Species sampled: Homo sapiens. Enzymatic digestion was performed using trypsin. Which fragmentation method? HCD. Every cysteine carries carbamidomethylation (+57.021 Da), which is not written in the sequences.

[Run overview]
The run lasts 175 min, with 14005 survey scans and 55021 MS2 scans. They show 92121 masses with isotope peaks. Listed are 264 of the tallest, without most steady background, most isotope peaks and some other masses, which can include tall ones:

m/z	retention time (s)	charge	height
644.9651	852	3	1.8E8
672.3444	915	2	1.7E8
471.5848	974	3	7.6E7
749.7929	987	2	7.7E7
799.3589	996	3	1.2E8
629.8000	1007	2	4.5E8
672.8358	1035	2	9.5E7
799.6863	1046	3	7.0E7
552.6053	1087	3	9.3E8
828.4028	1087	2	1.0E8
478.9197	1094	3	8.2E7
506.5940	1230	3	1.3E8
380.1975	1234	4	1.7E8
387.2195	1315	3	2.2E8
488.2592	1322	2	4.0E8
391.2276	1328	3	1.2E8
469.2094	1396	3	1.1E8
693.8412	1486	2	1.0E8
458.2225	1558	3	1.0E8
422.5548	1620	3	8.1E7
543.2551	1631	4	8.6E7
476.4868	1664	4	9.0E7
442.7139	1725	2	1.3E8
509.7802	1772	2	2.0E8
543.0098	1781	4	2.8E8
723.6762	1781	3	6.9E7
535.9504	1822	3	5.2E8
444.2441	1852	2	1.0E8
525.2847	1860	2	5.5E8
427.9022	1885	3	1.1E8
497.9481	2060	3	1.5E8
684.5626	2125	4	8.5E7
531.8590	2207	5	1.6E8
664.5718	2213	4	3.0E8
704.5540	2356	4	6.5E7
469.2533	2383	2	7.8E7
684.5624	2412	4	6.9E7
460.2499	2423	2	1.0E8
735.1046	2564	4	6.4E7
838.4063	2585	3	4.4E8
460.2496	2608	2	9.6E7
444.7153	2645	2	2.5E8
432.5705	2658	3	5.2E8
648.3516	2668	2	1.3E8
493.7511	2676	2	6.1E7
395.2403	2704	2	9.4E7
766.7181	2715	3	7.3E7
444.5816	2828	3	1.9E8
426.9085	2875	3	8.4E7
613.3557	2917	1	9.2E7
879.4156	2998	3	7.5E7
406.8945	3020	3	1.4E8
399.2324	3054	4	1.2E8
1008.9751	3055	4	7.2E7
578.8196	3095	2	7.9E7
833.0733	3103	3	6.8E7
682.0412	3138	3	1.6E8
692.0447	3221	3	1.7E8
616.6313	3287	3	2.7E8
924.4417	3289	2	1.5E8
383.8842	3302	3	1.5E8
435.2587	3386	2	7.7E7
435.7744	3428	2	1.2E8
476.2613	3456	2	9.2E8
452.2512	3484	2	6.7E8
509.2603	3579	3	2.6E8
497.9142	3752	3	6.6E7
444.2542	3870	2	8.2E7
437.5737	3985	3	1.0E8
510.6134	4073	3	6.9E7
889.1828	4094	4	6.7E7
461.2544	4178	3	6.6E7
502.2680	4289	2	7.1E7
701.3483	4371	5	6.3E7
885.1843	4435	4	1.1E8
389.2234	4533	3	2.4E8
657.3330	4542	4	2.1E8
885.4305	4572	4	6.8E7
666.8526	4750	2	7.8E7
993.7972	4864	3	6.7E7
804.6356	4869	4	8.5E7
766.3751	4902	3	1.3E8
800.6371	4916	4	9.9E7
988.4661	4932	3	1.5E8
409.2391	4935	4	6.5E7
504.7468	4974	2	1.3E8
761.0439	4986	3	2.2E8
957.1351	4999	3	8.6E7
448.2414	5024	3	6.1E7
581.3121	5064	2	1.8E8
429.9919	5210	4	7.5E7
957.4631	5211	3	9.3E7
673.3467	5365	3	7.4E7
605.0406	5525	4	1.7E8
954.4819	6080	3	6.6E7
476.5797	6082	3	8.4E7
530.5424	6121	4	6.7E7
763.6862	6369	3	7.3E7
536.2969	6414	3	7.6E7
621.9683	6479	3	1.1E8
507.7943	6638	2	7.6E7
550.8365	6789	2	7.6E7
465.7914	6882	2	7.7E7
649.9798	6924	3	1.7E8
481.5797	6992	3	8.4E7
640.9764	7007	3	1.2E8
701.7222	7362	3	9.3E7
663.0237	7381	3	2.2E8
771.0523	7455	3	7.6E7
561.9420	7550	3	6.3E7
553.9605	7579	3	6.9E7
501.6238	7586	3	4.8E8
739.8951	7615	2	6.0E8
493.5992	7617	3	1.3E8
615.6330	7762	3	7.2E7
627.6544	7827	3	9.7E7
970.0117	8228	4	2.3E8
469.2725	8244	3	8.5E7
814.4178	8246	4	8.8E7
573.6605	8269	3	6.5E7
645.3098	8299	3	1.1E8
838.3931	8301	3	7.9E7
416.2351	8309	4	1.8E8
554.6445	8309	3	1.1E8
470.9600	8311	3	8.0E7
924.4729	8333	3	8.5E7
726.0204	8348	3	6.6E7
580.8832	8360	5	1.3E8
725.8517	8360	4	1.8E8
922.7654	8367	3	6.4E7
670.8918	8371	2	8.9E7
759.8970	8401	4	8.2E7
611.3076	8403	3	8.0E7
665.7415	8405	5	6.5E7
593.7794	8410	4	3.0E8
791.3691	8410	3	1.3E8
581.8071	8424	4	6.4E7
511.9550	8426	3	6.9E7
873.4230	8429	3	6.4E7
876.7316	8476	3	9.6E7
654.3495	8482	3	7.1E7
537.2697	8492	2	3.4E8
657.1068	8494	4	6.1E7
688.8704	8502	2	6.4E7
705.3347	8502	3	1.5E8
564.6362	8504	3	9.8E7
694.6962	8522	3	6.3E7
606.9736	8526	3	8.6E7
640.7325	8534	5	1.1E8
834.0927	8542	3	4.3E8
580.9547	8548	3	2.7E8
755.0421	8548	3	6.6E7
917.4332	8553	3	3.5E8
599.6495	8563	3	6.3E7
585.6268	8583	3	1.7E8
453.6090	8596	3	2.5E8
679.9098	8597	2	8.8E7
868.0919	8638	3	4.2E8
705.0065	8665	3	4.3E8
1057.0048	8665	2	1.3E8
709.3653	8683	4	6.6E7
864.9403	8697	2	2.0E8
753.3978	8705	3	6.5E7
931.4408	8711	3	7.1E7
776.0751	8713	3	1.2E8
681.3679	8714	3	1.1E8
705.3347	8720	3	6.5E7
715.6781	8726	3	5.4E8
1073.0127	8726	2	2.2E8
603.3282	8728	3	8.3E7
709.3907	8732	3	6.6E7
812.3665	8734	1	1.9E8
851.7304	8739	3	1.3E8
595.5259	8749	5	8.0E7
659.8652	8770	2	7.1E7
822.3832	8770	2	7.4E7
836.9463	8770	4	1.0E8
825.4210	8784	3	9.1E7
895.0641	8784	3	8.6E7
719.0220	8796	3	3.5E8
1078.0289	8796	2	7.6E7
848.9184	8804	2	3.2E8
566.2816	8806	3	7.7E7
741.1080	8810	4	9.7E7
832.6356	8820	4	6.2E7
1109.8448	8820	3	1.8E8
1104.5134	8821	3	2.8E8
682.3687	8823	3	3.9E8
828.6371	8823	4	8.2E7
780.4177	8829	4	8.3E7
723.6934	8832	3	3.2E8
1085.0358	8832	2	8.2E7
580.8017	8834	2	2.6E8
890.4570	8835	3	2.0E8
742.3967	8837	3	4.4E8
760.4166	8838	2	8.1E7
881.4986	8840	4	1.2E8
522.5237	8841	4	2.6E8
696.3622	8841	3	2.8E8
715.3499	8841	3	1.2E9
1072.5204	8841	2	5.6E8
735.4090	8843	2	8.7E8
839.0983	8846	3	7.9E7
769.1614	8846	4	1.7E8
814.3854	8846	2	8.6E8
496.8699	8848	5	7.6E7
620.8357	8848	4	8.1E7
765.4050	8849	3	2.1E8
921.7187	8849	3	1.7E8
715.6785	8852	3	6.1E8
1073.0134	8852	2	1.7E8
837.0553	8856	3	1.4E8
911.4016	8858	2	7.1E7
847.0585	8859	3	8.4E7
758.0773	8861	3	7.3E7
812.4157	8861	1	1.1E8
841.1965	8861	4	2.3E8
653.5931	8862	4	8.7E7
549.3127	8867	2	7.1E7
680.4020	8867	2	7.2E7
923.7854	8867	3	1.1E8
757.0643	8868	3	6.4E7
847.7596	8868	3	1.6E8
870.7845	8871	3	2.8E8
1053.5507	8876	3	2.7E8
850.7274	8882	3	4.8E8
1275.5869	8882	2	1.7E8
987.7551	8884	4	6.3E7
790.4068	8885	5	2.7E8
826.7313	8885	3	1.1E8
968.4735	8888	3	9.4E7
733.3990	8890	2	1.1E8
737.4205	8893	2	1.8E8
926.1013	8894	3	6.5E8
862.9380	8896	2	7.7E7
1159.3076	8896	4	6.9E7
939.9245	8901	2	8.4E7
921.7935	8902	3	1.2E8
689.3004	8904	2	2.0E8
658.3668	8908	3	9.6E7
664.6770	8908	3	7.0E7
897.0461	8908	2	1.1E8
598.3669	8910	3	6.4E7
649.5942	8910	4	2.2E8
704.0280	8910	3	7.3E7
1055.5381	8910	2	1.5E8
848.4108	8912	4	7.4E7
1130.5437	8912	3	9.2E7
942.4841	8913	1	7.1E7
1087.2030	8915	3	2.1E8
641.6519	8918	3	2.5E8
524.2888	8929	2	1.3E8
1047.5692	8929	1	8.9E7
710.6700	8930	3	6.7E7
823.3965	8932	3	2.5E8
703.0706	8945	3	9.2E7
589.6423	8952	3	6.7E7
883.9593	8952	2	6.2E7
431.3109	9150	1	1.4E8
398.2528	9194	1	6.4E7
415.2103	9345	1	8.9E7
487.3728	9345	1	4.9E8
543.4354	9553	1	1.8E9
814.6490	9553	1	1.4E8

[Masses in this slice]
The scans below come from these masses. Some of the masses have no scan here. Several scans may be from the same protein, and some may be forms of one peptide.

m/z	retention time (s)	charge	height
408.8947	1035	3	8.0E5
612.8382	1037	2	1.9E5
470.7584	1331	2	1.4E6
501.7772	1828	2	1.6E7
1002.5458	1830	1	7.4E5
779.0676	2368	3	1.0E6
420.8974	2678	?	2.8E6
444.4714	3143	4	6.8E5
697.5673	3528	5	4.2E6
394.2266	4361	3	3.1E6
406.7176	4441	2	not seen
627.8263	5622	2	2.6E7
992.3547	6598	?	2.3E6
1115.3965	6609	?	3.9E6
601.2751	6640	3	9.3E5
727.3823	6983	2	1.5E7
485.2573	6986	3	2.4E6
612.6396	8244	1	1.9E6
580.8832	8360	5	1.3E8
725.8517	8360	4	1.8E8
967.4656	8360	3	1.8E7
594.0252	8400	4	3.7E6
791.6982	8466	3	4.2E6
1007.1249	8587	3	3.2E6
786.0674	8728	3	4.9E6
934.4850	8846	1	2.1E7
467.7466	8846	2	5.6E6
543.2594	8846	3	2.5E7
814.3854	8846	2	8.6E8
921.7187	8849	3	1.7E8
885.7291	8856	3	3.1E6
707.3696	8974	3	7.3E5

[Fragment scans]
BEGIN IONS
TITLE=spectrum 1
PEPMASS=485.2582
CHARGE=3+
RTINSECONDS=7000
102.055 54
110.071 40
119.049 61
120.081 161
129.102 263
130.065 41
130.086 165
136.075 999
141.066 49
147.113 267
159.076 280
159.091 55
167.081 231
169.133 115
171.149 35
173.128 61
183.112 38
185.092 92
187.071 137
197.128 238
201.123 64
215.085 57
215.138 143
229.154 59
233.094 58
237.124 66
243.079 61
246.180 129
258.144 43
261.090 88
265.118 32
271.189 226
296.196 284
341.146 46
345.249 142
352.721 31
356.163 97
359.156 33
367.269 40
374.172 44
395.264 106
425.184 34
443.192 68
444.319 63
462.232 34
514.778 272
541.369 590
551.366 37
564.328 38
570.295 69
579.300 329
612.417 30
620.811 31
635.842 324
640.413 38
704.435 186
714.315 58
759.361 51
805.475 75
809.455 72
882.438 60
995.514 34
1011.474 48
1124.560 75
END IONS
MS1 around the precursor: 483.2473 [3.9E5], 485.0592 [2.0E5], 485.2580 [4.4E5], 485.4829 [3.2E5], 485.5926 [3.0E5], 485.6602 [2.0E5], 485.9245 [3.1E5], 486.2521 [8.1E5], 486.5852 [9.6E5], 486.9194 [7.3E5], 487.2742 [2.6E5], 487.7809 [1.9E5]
Candidate: EMLSSTTYPVVVK (99%)
Fragment annotation:
y1: 147.113
y2: 246.180
y3: 345.249
y3(2+): 173.128
y4: 444.319
y5: 541.369
y5(2+): 271.189
y6: 704.435
y6(2+): 352.721
y7: 805.475
b2: 261.090
b3: 374.172
y1-H2O: 129.102
y1-NH3: 130.086
y2-NH3: 229.154
b2-H2O: 243.079
b3-H2O: 356.163
b4-H2O: 443.192
a1: 102.055
a2: 233.094
int. PV-CO: 169.133
int. LS-H2O: 183.112
int. PV: 197.128
int. LS: 201.123
int. TY-CO: 237.124
int. TY: 265.118
int. PVV: 296.196
int. PVVV: 395.264
immonium Y: 136.075

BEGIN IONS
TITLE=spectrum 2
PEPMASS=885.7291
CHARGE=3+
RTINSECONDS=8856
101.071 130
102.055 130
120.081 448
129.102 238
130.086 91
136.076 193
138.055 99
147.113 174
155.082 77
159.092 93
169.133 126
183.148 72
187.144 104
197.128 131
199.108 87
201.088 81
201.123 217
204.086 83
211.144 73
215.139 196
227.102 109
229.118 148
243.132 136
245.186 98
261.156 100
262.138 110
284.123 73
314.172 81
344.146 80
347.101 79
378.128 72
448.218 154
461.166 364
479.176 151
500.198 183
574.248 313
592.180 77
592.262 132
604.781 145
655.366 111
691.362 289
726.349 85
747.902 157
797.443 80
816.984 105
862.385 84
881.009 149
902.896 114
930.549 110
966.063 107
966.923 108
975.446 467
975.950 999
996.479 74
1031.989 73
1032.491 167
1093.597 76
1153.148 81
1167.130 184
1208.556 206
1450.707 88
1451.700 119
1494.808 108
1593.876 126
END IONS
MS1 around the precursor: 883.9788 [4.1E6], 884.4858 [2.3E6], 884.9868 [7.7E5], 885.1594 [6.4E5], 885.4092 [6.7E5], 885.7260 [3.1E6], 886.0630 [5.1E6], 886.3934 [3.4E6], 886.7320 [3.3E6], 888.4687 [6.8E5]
Candidate: no confident match

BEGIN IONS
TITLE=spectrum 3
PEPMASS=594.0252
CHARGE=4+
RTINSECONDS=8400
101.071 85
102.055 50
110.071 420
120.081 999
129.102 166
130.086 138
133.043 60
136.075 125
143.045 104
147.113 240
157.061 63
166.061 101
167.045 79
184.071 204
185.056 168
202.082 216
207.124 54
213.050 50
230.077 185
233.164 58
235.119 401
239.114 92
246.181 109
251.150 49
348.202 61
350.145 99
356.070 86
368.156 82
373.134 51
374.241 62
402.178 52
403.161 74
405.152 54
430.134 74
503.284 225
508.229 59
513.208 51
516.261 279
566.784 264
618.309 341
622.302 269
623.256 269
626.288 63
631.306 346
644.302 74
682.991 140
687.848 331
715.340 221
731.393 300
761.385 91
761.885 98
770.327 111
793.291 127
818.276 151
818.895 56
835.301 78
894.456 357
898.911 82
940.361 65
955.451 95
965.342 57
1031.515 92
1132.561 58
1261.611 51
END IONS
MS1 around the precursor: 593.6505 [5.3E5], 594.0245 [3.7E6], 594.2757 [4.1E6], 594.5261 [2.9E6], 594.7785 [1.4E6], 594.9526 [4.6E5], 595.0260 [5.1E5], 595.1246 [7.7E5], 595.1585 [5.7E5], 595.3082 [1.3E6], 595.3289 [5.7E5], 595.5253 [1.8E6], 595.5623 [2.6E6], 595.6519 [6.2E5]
Candidate: NDPHLCDFIETHYLN(deam)EQVK (99%)
Fragment annotation:
y1: 147.113
y2: 246.181
y3: 374.241
y4: 503.284
y5: 618.309
y6: 731.393
y7: 894.456
y8: 1031.515
y8(2+): 516.261
y9: 1132.561
y9(2+): 566.784
y10: 1261.611
y10(2+): 631.306
y11(2+): 687.848
y12(2+): 761.385
y13(2+): 818.895
y14(2+): 898.911
y15(2+): 955.451
y16(3+): 682.991
y17(3+): 715.340
b2: 230.077
y1-H2O: 129.102
y1-NH3: 130.086
y10-H2O(2+): 622.302
b2-NH3: 213.050
b7-NH3: 835.301
a2: 202.082
int. PH-CO: 207.124
int. PH: 235.119
int. TH: 239.114
int. HL: 251.150
int. PHL: 348.202
int. DPH: 350.145
int. ETH: 368.156
int. N(deam)EQ: 373.134
int. THY: 402.178
int. PHLC: 508.229
int. PHLCD: 623.256
int. PHLCDF: 770.327
immonium Q: 101.071
immonium E: 102.055
immonium H: 110.071
immonium F: 120.081
immonium C(cam): 133.043
immonium Y: 136.075
y12(2+) isotope: 761.885

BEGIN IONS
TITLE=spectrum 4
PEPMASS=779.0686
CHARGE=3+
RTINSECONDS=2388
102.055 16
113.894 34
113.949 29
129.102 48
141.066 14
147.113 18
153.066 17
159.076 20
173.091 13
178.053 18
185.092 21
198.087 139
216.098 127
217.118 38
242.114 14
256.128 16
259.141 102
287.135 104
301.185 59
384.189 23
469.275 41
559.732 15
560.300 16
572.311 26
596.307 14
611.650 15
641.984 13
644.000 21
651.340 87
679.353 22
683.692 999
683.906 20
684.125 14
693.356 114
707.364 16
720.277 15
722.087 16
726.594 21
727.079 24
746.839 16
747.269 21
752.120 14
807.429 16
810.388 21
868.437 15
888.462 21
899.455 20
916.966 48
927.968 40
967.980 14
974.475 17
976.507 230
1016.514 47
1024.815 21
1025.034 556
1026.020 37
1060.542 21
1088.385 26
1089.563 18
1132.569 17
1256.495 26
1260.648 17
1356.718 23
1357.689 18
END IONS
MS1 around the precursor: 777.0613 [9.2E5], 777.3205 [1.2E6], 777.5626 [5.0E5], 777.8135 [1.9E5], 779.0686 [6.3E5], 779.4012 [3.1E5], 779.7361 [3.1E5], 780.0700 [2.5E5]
Candidate: ASGAPPGGQQRQGPPQKPPGPAGPT (90%)
Fragment annotation:
y2: 217.118
y7: 596.307
y8: 693.356
y12(2+): 572.311
y20(2+): 976.507
y21(2+): 1025.034
y24(2+): 1132.569
b2: 159.076
b3: 216.098
b4: 287.135
b5: 384.189
y1-H2O: 102.055
y3-H2O: 256.128
y21-NH3(2+): 1016.514
b2-H2O: 141.066
b3-H2O: 198.087
a4: 259.141

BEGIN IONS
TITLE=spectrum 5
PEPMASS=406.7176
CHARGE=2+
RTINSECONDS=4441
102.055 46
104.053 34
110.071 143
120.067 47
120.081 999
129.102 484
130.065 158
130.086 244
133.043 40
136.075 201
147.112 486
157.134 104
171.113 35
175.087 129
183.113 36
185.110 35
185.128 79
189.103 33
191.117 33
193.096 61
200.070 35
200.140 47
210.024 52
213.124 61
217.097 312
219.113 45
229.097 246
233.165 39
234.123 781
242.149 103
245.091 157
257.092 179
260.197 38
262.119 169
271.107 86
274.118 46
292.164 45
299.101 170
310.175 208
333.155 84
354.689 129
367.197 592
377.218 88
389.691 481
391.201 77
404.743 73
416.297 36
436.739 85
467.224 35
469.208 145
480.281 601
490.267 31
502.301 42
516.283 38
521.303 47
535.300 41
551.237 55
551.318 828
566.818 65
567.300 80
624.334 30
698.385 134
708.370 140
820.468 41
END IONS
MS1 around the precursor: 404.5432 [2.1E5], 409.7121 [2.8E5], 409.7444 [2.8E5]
Candidate: NFALGYK (99%)
Fragment annotation:
y1: 147.112
y2: 310.175
y3: 367.197
y4: 480.281
y5: 551.318
y6: 698.385
b2: 262.119
b3: 333.155
y1-H2O: 129.102
y1-NH3: 130.086
y2-H2O: 292.164
b2-NH3: 245.091
a2: 234.123
int. AL-CO: 157.134
int. LG: 171.113
int. AL: 185.128
int. FA-CO: 191.117
int. FA: 219.113
int. ALG: 242.149
immonium F: 120.081
immonium Y: 136.075

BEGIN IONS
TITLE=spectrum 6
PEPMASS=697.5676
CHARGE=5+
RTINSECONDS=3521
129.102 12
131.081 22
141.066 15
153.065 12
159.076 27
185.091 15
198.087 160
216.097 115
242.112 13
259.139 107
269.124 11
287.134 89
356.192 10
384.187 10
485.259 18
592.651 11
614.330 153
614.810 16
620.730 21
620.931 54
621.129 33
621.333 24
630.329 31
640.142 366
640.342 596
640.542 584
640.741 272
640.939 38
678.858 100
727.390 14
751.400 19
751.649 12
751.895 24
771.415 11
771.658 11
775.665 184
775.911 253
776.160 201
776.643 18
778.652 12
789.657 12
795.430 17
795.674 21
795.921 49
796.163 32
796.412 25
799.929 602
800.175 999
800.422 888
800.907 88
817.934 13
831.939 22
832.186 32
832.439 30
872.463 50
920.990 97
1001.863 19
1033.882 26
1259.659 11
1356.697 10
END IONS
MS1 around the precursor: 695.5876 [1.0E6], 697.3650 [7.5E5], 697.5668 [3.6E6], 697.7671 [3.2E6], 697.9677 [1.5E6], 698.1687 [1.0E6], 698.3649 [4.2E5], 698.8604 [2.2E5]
Candidate: ASGAPPGGQQRQGPPQKPPGPAGPTRQASQAGPVPR as its M+1 isotope (60%)
Fragment annotation:
y16(2+): 795.430
y18(2+): 872.463
y19(2+): 920.990
y19(3+): 614.330
y31(3+): 1033.882
b2: 159.076
b3: 216.097
b4: 287.134
b5: 384.187
b2-H2O: 141.066
b3-H2O: 198.087
b4-H2O: 269.124
a2: 131.081
a4: 259.139
a5: 356.192

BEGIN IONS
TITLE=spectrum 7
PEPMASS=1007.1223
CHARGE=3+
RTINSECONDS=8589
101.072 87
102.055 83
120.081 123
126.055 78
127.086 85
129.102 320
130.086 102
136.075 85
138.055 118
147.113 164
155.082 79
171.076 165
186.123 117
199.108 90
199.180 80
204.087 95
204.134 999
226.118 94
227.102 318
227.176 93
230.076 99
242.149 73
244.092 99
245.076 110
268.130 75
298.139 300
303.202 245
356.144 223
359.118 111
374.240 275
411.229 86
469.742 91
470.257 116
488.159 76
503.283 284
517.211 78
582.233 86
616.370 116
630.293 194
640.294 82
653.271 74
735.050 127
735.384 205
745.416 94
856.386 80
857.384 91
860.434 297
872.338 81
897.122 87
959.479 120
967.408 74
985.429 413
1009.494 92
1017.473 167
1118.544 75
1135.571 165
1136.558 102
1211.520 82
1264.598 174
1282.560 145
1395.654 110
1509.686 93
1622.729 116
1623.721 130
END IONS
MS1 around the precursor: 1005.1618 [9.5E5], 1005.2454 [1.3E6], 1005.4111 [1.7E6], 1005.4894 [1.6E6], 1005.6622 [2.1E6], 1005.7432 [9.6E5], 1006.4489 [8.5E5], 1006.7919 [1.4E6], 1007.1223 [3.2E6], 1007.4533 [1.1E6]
Candidate: ILQDCPEEPEAINDEEQFDEIEAVGK as its M+2 isotope (75%); else ILQDCPEEPEAIN(deam)DEEQFDEIEAVGK as its M+1 isotope (25%)
The 1 Da shift has two readings: isotope or deamidation.
Fragment annotation, taking the likeliest candidate:
y1: 147.113
y2: 204.134
y3: 303.202
y4: 374.240
y5: 503.283
y6: 616.370
y7: 745.416
y8: 860.434
y10: 1135.571
y11: 1264.598
y14: 1622.729
b2: 227.176
b4: 470.257
b5: 630.293
b7: 856.386
b8: 985.429
b10: 1211.520
b11: 1282.560
b12: 1395.654
b13: 1509.686
y1-H2O: 129.102
y1-NH3: 130.086
y2-H2O: 186.123
y10-NH3: 1118.544
b8-H2O: 967.408
a2: 199.180
int. PE-CO: 199.108
int. PE: 227.102
int. ND: 230.076
int. LQ: 242.149
int. QD: 244.092
int. DE: 245.076
int. PEA: 298.139
int. PEE: 356.144
int. NDE: 359.118
int. NDEE: 488.159
int. LQDC: 517.211
int. PEAIND: 640.294
immonium Q: 101.072
immonium E: 102.055
immonium F: 120.081
b7 isotope: 857.384
y14 isotope: 1623.721

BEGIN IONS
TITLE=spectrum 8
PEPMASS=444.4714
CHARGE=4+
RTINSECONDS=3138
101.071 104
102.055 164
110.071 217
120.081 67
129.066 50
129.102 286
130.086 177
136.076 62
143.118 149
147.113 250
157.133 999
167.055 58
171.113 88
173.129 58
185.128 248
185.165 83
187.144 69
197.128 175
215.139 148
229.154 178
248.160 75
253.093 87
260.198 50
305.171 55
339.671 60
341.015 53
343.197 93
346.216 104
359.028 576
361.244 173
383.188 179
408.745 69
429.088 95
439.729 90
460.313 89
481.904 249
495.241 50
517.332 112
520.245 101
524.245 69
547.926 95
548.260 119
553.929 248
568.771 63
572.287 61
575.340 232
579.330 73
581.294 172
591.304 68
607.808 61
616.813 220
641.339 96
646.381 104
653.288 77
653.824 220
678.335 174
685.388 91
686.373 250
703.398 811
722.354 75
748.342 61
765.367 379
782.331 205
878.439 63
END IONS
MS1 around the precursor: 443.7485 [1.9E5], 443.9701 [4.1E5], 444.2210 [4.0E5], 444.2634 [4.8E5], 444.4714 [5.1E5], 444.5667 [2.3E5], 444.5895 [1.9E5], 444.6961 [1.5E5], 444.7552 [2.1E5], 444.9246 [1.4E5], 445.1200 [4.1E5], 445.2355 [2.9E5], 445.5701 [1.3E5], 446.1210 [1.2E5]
Candidate: LTDHGLEEISSCRQK as its M+2 isotope (99%)
Fragment annotation:
y1: 147.113
y4: 591.304
y5: 678.335
y5(2+): 339.671
y6: 765.367
y6(2+): 383.188
y7(2+): 439.729
y9(2+): 568.771
y11(2+): 653.824
y12(2+): 722.354
y12(3+): 481.904
y13(3+): 520.245
y14(3+): 553.929
b2: 215.139
b5: 524.245
y1-H2O: 129.102
y1-NH3: 130.086
y6-NH3: 748.342
y8-H2O(2+): 495.241
b2-H2O: 197.128
a2: 187.144
immonium Q: 101.071
immonium E: 102.055
immonium H: 110.071

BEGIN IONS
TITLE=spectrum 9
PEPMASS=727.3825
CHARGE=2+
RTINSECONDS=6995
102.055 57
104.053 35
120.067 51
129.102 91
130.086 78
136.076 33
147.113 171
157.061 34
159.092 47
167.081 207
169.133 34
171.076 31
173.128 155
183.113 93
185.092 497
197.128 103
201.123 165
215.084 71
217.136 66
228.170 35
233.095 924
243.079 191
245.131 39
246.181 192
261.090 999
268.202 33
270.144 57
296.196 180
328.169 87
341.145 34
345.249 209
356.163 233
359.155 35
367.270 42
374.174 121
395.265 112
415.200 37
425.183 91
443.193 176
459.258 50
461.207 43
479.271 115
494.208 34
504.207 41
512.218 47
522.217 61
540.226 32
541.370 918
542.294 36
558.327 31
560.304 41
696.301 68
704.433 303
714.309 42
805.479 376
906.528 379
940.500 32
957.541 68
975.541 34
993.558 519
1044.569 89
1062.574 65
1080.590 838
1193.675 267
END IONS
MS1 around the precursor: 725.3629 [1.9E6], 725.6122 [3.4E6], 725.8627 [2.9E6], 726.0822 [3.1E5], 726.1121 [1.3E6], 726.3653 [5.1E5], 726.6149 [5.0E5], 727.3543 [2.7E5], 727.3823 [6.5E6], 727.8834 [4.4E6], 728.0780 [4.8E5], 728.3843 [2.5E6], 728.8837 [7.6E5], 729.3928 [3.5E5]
The same neutral mass as scan 1, in a different charge state and at about the same time. Recurring here: scan 1's b2, b3, y1, y2, y3, y5, y6 and y7.
Candidate: EMLSSTTYPVVVK (99%)
Fragment annotation:
y1: 147.113
y2: 246.181
y3: 345.249
y5: 541.370
y6: 704.433
y7: 805.479
y8: 906.528
y9: 993.558
y10: 1080.590
y11: 1193.675
b2: 261.090
b3: 374.174
b4: 461.207
y1-H2O: 129.102
y1-NH3: 130.086
y2-H2O: 228.170
y9-H2O: 975.541
y10-H2O: 1062.574
b2-H2O: 243.079
b3-H2O: 356.163
b4-H2O: 443.193
a1: 102.055
a2: 233.095
int. PV-CO: 169.133
int. LS-CO: 173.128
int. LS-H2O: 183.113
int. PV: 197.128
int. LS: 201.123
int. ML-CO: 217.136
int. ML: 245.131
int. PVV: 296.196
int. PVVV: 395.265
int. YPVV: 459.258
immonium M: 104.053
immonium Y: 136.076

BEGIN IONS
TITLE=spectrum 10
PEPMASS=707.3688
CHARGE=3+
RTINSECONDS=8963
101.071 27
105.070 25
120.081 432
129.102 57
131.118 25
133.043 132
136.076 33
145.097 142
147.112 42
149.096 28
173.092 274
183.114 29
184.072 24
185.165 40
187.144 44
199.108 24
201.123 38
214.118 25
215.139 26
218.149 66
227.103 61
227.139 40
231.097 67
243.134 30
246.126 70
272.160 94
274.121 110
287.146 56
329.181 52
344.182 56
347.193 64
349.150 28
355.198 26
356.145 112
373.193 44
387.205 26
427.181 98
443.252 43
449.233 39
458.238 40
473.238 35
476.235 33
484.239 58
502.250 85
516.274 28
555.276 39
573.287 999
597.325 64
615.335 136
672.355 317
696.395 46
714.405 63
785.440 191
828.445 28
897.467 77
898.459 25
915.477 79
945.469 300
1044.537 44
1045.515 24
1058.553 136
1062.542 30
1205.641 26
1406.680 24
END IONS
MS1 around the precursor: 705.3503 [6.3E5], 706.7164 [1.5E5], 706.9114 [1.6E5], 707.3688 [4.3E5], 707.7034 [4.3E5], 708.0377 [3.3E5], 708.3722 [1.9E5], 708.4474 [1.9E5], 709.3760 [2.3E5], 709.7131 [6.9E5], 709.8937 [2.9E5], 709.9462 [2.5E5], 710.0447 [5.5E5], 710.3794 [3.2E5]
Candidate: TAVTEIVNSFLCLVPEEAK (99%)
Fragment annotation:
y1: 147.112
y2: 218.149
y3: 347.193
y4: 476.235
y5: 573.287
y5(2+): 287.146
y6: 672.355
y7: 785.440
y8: 945.469
y8(2+): 473.238
y9: 1058.553
b2: 173.092
b3: 272.160
b5: 502.250
b6: 615.335
b7: 714.405
b8: 828.445
b9: 915.477
b10: 1062.542
y1-H2O: 129.102
y2-NH3: 201.123
y3-H2O: 329.181
y5-H2O: 555.276
b4-H2O: 355.198
b5-H2O: 484.239
b6-H2O: 597.325
b7-H2O: 696.395
b9-H2O: 897.467
b10-H2O: 1044.537
b10-NH3: 1045.515
a2: 145.097
int. PE-CO: 199.108
int. VN: 214.118
int. EI-CO: 215.139
int. PE: 227.103
int. TE: 231.097
int. EI: 243.134
int. LC-CO: 246.126
int. LC: 274.121
int. TEI: 344.182
int. NSF: 349.150
int. PEE: 356.145
int. CLV: 373.193
int. LCL: 387.205
int. PEEA: 427.181
int. VTEI: 443.252
immonium F: 120.081
immonium C(cam): 133.043

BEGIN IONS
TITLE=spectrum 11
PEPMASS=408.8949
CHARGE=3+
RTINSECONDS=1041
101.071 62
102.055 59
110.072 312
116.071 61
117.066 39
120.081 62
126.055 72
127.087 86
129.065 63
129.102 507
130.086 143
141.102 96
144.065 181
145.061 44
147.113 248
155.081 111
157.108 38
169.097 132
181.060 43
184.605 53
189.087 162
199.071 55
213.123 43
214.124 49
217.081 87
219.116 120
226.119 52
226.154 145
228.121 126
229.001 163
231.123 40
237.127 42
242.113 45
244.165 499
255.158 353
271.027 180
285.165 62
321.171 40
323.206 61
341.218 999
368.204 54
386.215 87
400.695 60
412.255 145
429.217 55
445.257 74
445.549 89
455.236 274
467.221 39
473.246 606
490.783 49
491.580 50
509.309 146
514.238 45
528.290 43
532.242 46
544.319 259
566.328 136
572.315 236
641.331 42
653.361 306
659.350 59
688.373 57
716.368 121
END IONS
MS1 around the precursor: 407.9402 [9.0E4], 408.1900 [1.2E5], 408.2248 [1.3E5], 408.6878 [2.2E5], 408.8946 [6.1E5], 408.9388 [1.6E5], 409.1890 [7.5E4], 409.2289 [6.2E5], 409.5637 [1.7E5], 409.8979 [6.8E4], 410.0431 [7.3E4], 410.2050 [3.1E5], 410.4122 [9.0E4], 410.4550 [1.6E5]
Candidate: RQTSVSGPAPPK (99%)
Fragment annotation:
y1: 147.113
y2: 244.165
y3: 341.218
y4: 412.255
y5: 509.309
y5(2+): 255.158
y6: 566.328
y7: 653.361
b2: 285.165
b3: 386.215
b4: 473.246
b4(2+): 237.127
b5: 572.315
b6: 659.350
b7: 716.368
y1-H2O: 129.102
y1-NH3: 130.086
y2-H2O: 226.154
y3-H2O: 323.206
b3-H2O: 368.204
b3-H2O(2+): 184.605
b4-H2O: 455.236
b4-H2O(2+): 228.121
b6-H2O: 641.331
b6-H2O(2+): 321.171
a5: 544.319
a7: 688.373
int. SG-CO: 117.066
int. GP-CO: 127.087
int. PA-CO: 141.102
int. SG: 145.061
int. GP: 155.081
int. PA: 169.097
int. TS: 189.087
int. GPA: 226.119
int. SGP: 242.113
immonium Q: 101.071

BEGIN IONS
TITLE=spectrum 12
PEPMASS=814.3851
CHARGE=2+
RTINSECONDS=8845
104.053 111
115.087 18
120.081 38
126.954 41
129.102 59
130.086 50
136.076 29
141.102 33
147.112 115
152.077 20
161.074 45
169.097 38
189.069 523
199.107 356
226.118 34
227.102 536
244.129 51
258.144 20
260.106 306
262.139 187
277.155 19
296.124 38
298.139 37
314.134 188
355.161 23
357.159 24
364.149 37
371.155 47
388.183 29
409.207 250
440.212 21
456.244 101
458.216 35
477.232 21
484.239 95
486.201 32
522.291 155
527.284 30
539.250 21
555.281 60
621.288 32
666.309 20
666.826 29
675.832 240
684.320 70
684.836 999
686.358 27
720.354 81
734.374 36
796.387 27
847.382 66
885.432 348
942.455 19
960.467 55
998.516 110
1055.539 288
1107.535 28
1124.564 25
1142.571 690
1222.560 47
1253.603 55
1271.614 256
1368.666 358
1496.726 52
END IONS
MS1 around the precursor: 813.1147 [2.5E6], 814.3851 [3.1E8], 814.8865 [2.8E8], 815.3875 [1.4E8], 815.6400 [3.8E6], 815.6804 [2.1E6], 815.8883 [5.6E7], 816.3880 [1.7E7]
Candidate: MGAPESGLAEYLFDK (99%)
Fragment annotation:
y1: 147.112
y2: 262.139
y3: 409.207
y4: 522.291
y7: 885.432
y8: 998.516
y9: 1055.539
y10: 1142.571
y11: 1271.614
y12: 1368.666
y12(2+): 684.836
y13(2+): 720.354
y14: 1496.726
b2: 189.069
b3: 260.106
b4: 357.159
b5: 486.201
y1-H2O: 129.102
y1-NH3: 130.086
y2-H2O: 244.129
y6-H2O: 796.387
y10-H2O: 1124.564
y11-H2O: 1253.603
y12-H2O(2+): 675.832
a2: 161.074
int. AP-CO: 141.102
int. AP: 169.097
int. PE-CO: 199.107
int. GAP: 226.118
int. PE: 227.102
int. SGL: 258.144
int. YL: 277.155
int. PES-H2O: 296.124
int. APE: 298.139
int. PES: 314.134
int. GAPE: 355.161
int. AEY: 364.149
int. PESG: 371.155
int. LAEY: 477.232
int. PESGL: 484.239
int. YLFD: 539.250
immonium M: 104.053
immonium F: 120.081
immonium Y: 136.076

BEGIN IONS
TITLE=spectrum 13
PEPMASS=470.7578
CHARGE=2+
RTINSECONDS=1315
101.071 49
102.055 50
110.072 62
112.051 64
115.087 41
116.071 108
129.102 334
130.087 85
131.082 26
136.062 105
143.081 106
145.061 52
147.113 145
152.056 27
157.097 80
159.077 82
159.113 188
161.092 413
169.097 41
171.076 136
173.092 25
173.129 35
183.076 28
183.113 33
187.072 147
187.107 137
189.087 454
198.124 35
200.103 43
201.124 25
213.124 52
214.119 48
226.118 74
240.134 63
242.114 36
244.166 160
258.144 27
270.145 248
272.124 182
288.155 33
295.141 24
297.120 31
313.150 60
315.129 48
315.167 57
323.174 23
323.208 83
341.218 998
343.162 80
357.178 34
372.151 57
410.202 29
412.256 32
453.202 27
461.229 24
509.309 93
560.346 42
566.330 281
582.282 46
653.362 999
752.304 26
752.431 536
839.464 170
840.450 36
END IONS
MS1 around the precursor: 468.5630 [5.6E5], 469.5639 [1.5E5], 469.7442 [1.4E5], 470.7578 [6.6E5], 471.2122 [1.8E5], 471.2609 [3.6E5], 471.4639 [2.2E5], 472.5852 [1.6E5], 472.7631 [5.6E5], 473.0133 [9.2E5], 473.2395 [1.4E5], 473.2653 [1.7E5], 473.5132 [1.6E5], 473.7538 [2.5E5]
Against scan 11, this peptide measures about 284.16 Da lighter. The peaks in common include scan 11's y1, y2, y3, y4, y5, y6 and y7. Moved by the same mass: scan 11's b4 to 189.087 (b2 here), b5 to 288.155 (b3 here).
Candidate: TSVSGPAPPK (99%)
Fragment annotation:
y1: 147.113
y2: 244.166
y3: 341.218
y4: 412.256
y5: 509.309
y6: 566.330
y7: 653.362
y8: 752.431
y9: 839.464
b2: 189.087
b3: 288.155
y1-H2O: 129.102
y1-NH3: 130.087
y3-H2O: 323.208
b2-H2O: 171.076
b3-H2O: 270.145
b4-H2O: 357.178
a2: 161.092
int. SG: 145.061
int. SV-CO: 159.113
int. PA: 169.097
int. SV: 187.107
int. GPA: 226.118
int. SGP: 242.114
int. SGPA: 313.150
int. GPAP: 323.174

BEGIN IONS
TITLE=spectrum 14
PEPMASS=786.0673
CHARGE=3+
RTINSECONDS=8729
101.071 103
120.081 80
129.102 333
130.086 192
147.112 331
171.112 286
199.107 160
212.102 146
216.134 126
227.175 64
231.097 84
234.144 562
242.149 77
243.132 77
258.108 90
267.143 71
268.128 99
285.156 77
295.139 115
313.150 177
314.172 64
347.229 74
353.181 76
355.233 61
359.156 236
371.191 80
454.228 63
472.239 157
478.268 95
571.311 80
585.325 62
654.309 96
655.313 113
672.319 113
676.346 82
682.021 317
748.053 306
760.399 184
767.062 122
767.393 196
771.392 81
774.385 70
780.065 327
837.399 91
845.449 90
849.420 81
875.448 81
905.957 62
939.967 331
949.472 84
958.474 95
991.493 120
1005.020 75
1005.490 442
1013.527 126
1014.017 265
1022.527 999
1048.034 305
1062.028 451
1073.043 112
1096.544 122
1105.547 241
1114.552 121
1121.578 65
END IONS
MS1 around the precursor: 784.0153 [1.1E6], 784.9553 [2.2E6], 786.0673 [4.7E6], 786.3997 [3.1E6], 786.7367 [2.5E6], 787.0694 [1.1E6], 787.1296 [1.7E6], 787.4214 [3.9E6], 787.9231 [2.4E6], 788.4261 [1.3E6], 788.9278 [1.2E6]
Candidate: GGPTPQEAIQRLRDTEEMLSK (99%)
Fragment annotation:
y1: 147.112
y2: 234.144
y3: 347.229
y4: 478.268
y7: 837.399
y14(2+): 845.449
y17(2+): 1022.527
y18(2+): 1073.043
y19(2+): 1121.578
y19(3+): 748.053
y20(3+): 767.062
b3: 212.102
b4: 313.150
b14(2+): 760.399
b16(2+): 875.448
b17(2+): 939.967
b18(2+): 1005.490
b19(2+): 1062.028
b20(2+): 1105.547
y1-H2O: 129.102
y1-NH3: 130.086
y2-H2O: 216.134
y17-H2O(2+): 1013.527
y17-NH3(2+): 1014.017
b4-H2O: 295.139
b20-H2O(2+): 1096.544
a4: 285.156
precursor-H2O(3+): 780.065
int. PT-CO: 171.112
int. PT: 199.107
int. TE: 231.097
int. IQ: 242.149
int. QE: 258.108
int. EAI: 314.172
int. GPTP: 353.181
immonium Q: 101.071
y20(3+) isotope: 767.393

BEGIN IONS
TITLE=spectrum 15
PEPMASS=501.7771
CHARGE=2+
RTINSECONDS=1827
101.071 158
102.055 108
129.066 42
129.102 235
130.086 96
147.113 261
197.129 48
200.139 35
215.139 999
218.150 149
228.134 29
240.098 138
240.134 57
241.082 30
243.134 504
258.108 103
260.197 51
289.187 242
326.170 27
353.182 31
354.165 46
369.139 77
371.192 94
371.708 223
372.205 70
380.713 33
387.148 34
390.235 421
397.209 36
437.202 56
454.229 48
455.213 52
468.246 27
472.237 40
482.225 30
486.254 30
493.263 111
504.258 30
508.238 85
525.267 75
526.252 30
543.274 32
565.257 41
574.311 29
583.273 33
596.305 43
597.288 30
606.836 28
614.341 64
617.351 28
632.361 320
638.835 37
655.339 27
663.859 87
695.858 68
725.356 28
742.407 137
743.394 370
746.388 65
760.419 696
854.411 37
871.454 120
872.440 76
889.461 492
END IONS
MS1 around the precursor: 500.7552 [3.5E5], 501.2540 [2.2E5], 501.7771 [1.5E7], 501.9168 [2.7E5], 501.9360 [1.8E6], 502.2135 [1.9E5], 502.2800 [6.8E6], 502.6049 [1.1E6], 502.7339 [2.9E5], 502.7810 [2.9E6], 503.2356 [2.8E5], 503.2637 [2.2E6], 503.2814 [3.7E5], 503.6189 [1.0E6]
Candidate: IEQELTAAK (95%)
Fragment annotation:
y1: 147.113
y2: 218.150
y3: 289.187
y4: 390.235
y6: 632.361
y7: 760.419
y7(2+): 380.713
y8: 889.461
b2: 243.134
b3: 371.192
y1-H2O: 129.102
y1-NH3: 130.086
y2-H2O: 200.139
y7-H2O: 742.407
y7-NH3: 743.394
y7-H2O(2+): 371.708
y8-H2O: 871.454
y8-NH3: 872.440
b3-H2O: 353.182
b3-NH3: 354.165
b4-H2O: 482.225
a2: 215.139
precursor-NH3(2+): 493.263
int. EQ-H2O: 240.098
int. EQ: 258.108
int. EQE-H2O: 369.139
int. EQE: 387.148
int. QELT: 472.237
immonium Q: 101.071
immonium E: 102.055

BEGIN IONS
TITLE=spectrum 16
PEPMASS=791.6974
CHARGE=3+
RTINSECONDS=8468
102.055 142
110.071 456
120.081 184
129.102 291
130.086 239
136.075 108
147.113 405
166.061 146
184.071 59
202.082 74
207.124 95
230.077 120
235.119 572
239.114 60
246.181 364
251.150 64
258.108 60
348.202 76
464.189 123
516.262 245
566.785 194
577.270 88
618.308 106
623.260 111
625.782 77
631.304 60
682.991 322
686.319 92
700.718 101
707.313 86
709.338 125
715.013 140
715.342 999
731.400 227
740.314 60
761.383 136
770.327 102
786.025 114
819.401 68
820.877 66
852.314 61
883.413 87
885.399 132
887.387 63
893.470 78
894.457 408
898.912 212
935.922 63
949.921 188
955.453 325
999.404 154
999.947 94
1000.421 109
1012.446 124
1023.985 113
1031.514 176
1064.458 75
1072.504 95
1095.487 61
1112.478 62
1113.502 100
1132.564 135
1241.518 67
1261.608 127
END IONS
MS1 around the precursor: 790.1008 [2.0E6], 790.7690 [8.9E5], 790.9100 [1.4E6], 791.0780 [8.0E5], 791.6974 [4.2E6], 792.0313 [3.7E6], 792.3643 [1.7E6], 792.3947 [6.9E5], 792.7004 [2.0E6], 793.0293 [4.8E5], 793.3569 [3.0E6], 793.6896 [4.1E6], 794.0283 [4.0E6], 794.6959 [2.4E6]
The same neutral mass as scan 3, at another charge. Shared peaks include that scan's y9(2+), y10, y10(2+), y12(2+), y14(2+), y15(2+), y16(3+) and y17(3+).
Candidate: NDPHLCDFIETHYLN(deam)EQVK (75%); else NDPHLCDFIETHYLNEQ(deam)VK (20%)
Localization is not certain.
Fragment annotation, taking the likeliest candidate:
y1: 147.113
y2: 246.181
y5: 618.308
y6: 731.400
y7: 894.457
y8: 1031.514
y8(2+): 516.262
y9: 1132.564
y9(2+): 566.785
y10: 1261.608
y10(2+): 631.304
y12(2+): 761.383
y14(2+): 898.912
y15(2+): 955.453
y16(2+): 1023.985
y16(3+): 682.991
y17(2+): 1072.504
y17(3+): 715.342
b2: 230.077
b4: 464.189
b5: 577.270
b8: 999.404
b9: 1112.478
b10: 1241.518
b12(2+): 740.314
b16(2+): 1000.421
b17(2+): 1064.458
y1-H2O: 129.102
y1-NH3: 130.086
a2: 202.082
precursor-NH3(3+): 786.025
int. PH-CO: 207.124
int. PH: 235.119
int. TH: 239.114
int. HL: 251.150
int. EQ: 258.108
int. PHL: 348.202
int. PHLCD: 623.260
int. PHLCDF: 770.327
immonium E: 102.055
immonium H: 110.071
immonium F: 120.081
immonium Y: 136.075

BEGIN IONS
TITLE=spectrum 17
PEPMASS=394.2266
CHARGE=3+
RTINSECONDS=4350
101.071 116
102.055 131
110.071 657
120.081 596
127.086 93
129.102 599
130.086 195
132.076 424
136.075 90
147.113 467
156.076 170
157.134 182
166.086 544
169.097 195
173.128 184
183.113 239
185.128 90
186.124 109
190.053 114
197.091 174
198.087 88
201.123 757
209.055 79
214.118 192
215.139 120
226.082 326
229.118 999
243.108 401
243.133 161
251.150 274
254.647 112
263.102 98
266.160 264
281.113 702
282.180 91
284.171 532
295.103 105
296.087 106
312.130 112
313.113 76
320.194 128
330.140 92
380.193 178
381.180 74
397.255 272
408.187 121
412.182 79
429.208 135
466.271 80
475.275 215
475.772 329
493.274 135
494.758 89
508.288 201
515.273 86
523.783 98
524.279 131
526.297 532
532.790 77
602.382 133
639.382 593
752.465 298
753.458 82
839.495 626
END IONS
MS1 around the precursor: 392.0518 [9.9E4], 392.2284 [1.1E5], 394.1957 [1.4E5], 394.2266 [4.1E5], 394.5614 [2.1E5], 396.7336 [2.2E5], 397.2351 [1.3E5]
Candidate: VNQSLLELHK (99%)
Fragment annotation:
y1: 147.113
y2: 284.171
y3: 397.255
y4: 526.297
y5: 639.382
y5(2+): 320.194
y6: 752.465
y7: 839.495
b2: 214.118
b4: 429.208
y1-H2O: 129.102
y1-NH3: 130.086
y2-H2O: 266.160
y4-H2O: 508.288
y4-H2O(2+): 254.647
y8-H2O(2+): 475.275
y8-NH3(2+): 475.772
y9-NH3(2+): 532.790
b2-NH3: 197.091
b4-NH3: 412.182
b5-H2O: 524.279
a2: 186.124
int. NQS-H2O: 312.130
int. NQS: 330.140
int. ELH: 380.193
int. LELH: 493.274
immonium Q: 101.071
immonium E: 102.055
immonium H: 110.071

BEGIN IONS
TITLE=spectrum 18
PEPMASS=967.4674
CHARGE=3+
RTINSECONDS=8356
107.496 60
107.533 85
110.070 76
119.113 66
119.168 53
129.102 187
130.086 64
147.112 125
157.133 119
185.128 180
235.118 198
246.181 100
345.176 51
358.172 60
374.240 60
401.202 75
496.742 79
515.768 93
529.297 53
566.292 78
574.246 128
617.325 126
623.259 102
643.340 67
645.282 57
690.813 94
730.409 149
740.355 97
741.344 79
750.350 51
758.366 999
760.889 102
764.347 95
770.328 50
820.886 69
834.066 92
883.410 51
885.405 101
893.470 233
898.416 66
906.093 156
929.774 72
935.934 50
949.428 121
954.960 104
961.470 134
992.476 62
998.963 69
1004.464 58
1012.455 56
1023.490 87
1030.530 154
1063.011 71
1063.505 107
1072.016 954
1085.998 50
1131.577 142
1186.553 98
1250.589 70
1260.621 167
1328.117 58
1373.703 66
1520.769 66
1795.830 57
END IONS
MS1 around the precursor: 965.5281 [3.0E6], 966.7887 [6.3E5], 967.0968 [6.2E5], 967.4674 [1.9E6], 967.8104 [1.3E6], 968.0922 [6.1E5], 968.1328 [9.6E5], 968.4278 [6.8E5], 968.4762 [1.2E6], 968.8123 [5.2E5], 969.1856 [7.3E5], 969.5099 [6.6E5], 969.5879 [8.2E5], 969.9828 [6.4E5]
Compared with scan 3, this peptide measures about 527.31 Da heavier. Recurring here: scan 3's y1, y2 and y3.
Candidate: LATDKNDPHLCDFIETHYLNEQVK (99%)
Fragment annotation:
y1: 147.112
y2: 246.181
y3: 374.240
y5: 617.325
y6: 730.409
y7: 893.470
y8: 1030.530
y8(2+): 515.768
y9: 1131.577
y9(2+): 566.292
y10: 1260.621
y11: 1373.703
y12: 1520.769
y12(2+): 760.889
y14: 1795.830
y14(2+): 898.416
y15(2+): 954.960
y16(2+): 1023.490
y17(2+): 1072.016
y19(2+): 1186.553
y20(2+): 1250.589
y22(3+): 906.093
y23(3+): 929.774
b2: 185.128
b4: 401.202
b5: 529.297
b6: 643.340
b7: 758.366
b9: 992.476
b9(2+): 496.742
b12(2+): 690.813
b13(2+): 764.347
b14(2+): 820.886
b15(2+): 885.405
b16(2+): 935.934
b17(2+): 1004.464
b18(2+): 1085.998
b22(2+): 1328.117
y1-H2O: 129.102
y1-NH3: 130.086
y17-H2O(2+): 1063.011
y17-NH3(2+): 1063.505
b7-H2O: 740.355
b7-NH3: 741.344
a2: 157.133
precursor-H2O(3+): 961.470
int. PH: 235.118
int. TDK: 345.176
int. DKN: 358.172
int. PHLCD: 623.259
int. PHLCDF: 770.328
immonium H: 110.070

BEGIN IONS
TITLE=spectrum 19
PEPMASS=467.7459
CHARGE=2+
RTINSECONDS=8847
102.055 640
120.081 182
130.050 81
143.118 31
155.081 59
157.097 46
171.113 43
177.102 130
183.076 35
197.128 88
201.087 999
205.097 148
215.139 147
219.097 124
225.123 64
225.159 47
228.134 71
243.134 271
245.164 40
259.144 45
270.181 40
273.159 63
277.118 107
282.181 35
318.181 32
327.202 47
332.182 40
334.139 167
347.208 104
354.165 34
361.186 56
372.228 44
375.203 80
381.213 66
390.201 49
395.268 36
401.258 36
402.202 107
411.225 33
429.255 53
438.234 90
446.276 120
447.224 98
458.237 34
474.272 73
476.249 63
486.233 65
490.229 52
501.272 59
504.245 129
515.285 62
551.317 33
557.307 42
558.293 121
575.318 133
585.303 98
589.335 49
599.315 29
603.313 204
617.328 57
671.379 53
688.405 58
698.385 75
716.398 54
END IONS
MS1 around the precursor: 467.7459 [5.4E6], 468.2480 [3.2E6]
Candidate: VGLGFELEA (99%)
Fragment annotation:
y2: 219.097
y3: 332.182
b2: 157.097
b3: 270.181
b4: 327.202
b5: 474.272
b6: 603.313
b7: 716.398
y2-H2O: 201.087
b6-H2O: 585.303
b7-H2O: 698.385
a5: 446.276
a6: 575.318
a7: 688.405
int. GLG: 228.134
int. LGF: 318.181
int. GFE: 334.139
int. GLGF: 375.203
int. FEL: 390.201
int. LGFE: 447.224
immonium E: 102.055
immonium F: 120.081

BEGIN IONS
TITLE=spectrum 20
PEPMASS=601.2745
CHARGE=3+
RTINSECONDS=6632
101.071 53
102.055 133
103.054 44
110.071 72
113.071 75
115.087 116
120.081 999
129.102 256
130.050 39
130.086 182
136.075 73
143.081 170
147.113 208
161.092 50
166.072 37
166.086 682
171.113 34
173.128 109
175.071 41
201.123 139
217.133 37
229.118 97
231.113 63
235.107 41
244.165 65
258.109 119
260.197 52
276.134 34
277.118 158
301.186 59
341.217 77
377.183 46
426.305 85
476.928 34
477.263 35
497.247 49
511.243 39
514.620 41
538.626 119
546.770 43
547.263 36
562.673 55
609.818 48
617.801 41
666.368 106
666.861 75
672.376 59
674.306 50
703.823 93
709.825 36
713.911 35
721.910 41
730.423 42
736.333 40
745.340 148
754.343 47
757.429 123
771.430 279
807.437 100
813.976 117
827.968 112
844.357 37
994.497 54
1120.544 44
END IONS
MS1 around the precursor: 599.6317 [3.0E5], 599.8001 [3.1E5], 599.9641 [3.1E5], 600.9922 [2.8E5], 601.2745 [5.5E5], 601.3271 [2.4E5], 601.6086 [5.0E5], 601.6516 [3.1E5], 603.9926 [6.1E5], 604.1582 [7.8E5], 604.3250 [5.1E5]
Candidate: AADFQLHTHVNDGTEF (99%)
Fragment annotation:
y1: 166.086
b2: 143.081
b3: 258.109
b9(2+): 511.243
b10: 1120.544
b11(2+): 617.801
b13(2+): 703.823
b14(2+): 754.343
y2-H2O: 277.118
b14-H2O(2+): 745.340
a2: 115.087
int. FQ: 276.134
immonium Q: 101.071
immonium E: 102.055
immonium H: 110.071
immonium F: 120.081

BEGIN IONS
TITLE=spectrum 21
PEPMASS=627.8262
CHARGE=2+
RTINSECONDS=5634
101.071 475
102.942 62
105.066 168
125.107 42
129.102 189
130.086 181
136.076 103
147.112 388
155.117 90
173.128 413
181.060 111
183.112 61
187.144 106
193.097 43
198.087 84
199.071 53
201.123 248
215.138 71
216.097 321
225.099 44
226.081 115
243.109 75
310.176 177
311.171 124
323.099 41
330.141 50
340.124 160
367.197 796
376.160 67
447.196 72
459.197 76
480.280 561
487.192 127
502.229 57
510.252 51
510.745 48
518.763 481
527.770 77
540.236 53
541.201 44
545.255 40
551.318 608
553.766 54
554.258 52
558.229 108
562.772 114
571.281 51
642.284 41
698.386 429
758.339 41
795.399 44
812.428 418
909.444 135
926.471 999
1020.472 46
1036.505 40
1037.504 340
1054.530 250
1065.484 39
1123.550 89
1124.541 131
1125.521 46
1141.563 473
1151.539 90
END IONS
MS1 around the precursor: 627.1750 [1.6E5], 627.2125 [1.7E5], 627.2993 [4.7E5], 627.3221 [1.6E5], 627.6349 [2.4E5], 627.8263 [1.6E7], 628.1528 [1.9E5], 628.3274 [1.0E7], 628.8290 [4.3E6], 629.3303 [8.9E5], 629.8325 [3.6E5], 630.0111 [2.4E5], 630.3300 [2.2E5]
Compared with scan 5, this peptide measures about 442.22 Da heavier. The peaks in common include scan 5's y1, y2, y3, y4, y5 and y6.
Candidate: LSQNNFALGYK (99%)
Fragment annotation:
y1: 147.112
y2: 310.176
y3: 367.197
y4: 480.280
y5: 551.318
y6: 698.386
y7: 812.428
y8: 926.471
y9: 1054.530
y9(2+): 527.770
y10: 1141.563
y10(2+): 571.281
b2: 201.123
y1-H2O: 129.102
y1-NH3: 130.086
y7-NH3: 795.399
y8-NH3: 909.444
y9-NH3: 1037.504
y10-H2O: 1123.550
y10-NH3: 1124.541
y10-NH3(2+): 562.772
b2-H2O: 183.112
b3-H2O: 311.171
b5-NH3: 540.236
b7-NH3: 758.339
a2: 173.128
int. SQ-H2O: 198.087
int. SQ: 216.097
int. QN: 243.109
int. SQN: 330.141
int. NNF: 376.160
int. NNFA: 447.196
immonium Q: 101.071
immonium Y: 136.076

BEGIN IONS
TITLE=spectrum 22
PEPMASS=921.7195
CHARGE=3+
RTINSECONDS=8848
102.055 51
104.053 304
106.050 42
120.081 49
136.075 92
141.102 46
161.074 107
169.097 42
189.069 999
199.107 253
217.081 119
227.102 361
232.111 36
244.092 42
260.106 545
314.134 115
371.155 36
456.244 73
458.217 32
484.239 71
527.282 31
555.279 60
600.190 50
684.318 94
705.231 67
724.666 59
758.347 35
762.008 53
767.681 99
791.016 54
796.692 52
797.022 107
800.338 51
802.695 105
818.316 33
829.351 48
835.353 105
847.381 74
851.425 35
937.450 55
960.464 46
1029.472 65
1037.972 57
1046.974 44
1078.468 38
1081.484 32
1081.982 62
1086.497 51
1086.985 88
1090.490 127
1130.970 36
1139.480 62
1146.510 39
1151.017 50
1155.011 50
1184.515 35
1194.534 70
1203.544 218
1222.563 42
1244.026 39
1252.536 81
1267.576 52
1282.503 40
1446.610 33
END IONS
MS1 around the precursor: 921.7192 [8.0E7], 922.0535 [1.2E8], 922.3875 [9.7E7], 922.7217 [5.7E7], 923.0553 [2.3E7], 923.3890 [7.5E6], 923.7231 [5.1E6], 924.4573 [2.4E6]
Compared with scan 12, this peptide measures about 1135.38 Da heavier. Recurring here: scan 12's b2 and b3. Moved by the same mass, divided by the ion's charge: that scan's y1 to 1282.503 (y11 here), y12(2+) to 1252.536 (y22(2+) here).
Candidate: MGAPESGLAEYLFDKHTLGDS(ph)DNES (75%); else MGAPESGLAEYLFDKHT(ph)LGDSDNES (15%); else MGAPESGLAEYLFDKHTLGDSDNES(ph) (5%)
Localization is not certain.
Fragment annotation, taking the likeliest candidate:
y1: 106.050
y11: 1282.503
y14(2+): 829.351
y20(2+): 1139.480
y22(2+): 1252.536
y22(3+): 835.353
b2: 189.069
b3: 260.106
y2-H2O: 217.081
y7-H3PO4: 705.231
y8-H3PO4: 818.316
y11-H3PO4: 1184.515
y13-H3PO4: 1446.610
y19-H3PO4(2+): 1046.974
y20-H3PO4(2+): 1090.490
y20-NH3(2+): 1130.970
y21-H3PO4(2+): 1155.011
y22-H3PO4(2+): 1203.544
y22-NH3(2+): 1244.026
y24-H3PO4(2+): 1267.576
a2: 161.074
a3: 232.111
int. AP-CO: 141.102
int. AP: 169.097
int. PE-CO: 199.107
int. PE: 227.102
int. NE: 244.092
int. PES: 314.134
int. PESG: 371.155
int. PESGL: 484.239
int. PESGLA: 555.279
immonium E: 102.055
immonium M: 104.053
immonium F: 120.081
immonium Y: 136.075

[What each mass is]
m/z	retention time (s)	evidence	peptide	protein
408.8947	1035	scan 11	RQTSVSGPAPPK	SYN1
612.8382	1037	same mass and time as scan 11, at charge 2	RQTSVSGPAPPK	SYN1
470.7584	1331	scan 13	TSVSGPAPPK	SYN1
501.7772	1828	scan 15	IEQELTAAK	CHMP4B
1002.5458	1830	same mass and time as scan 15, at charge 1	IEQELTAAK	CHMP4B
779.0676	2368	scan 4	ASGAPPGGQQRQGPPQKPPGPAGPT	SYN1
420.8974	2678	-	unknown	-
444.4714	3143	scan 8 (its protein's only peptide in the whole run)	LTDHGLEEISSCRQK as its M+2 isotope	STAMBP (rests on one peptide)
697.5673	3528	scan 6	ASGAPPGGQQRQGPPQKPPGPAGPTRQASQAGPVPR as its M+1 isotope (uncertain)	SYN1, if the peptide is right
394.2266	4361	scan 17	VNQSLLELHK	FTH1
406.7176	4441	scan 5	NFALGYK	VDAC3
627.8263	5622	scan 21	LSQNNFALGYK	VDAC3
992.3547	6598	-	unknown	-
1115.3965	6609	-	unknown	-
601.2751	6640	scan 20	AADFQLHTHVNDGTEF	VDAC3
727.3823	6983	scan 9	EMLSSTTYPVVVK	SYN1
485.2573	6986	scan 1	EMLSSTTYPVVVK	SYN1
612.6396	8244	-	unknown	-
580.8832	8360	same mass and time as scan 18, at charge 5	LATDKNDPHLCDFIETHYLNEQVK	FTH1
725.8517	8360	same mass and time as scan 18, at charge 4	LATDKNDPHLCDFIETHYLNEQVK	FTH1
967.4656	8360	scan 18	LATDKNDPHLCDFIETHYLNEQVK	FTH1
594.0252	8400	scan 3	NDPHLCDFIETHYLN(deam)EQVK	FTH1
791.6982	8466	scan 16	NDPHLCDFIETHYLN(deam)EQVK (site uncertain)	FTH1
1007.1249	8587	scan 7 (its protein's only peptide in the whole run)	ILQDCPEEPEAINDEEQFDEIEAVGK as its M+2 isotope (uncertain)	SESTD1 (rests on one peptide)
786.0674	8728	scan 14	GGPTPQEAIQRLRDTEEMLSK	CHMP4B
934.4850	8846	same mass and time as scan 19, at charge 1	VGLGFELEA	VDAC3
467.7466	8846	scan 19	VGLGFELEA	VDAC3
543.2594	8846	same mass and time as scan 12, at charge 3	MGAPESGLAEYLFDK	FTH1
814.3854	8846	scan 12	MGAPESGLAEYLFDK	FTH1
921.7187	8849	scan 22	MGAPESGLAEYLFDKHTLGDS(ph)DNES (site uncertain)	FTH1
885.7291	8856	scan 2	unknown	-
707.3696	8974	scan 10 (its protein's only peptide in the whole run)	TAVTEIVNSFLCLVPEEAK	FHIP2B (rests on one peptide)

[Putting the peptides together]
- Scans 1, 4, 9, 11 and 13: 4 peptides of Synapsin-1 (SYN1, P17600). These scans cover residues 257-269 and 565-601 of its 705 residues. Scan 6 may belong here too.
- Scans 3, 12, 16, 17, 18 and 22: 5 peptides of Ferritin heavy chain (FTH1, P02794). These scans cover residues 111-144 and 159-183 of its 183 residues.
- Scans 5, 19, 20 and 21: 4 peptides of Non-selective voltage-gated ion channel VDAC3 (VDAC3, Q9Y277). These scans cover residues 164-190 and 275-283 of its 283 residues.
- Scans 14 and 15: 2 peptides of Charged multivesicular body protein 4b (CHMP4B, Q9H444). These scans cover residues 18-38 and 47-55 of its 224 residues.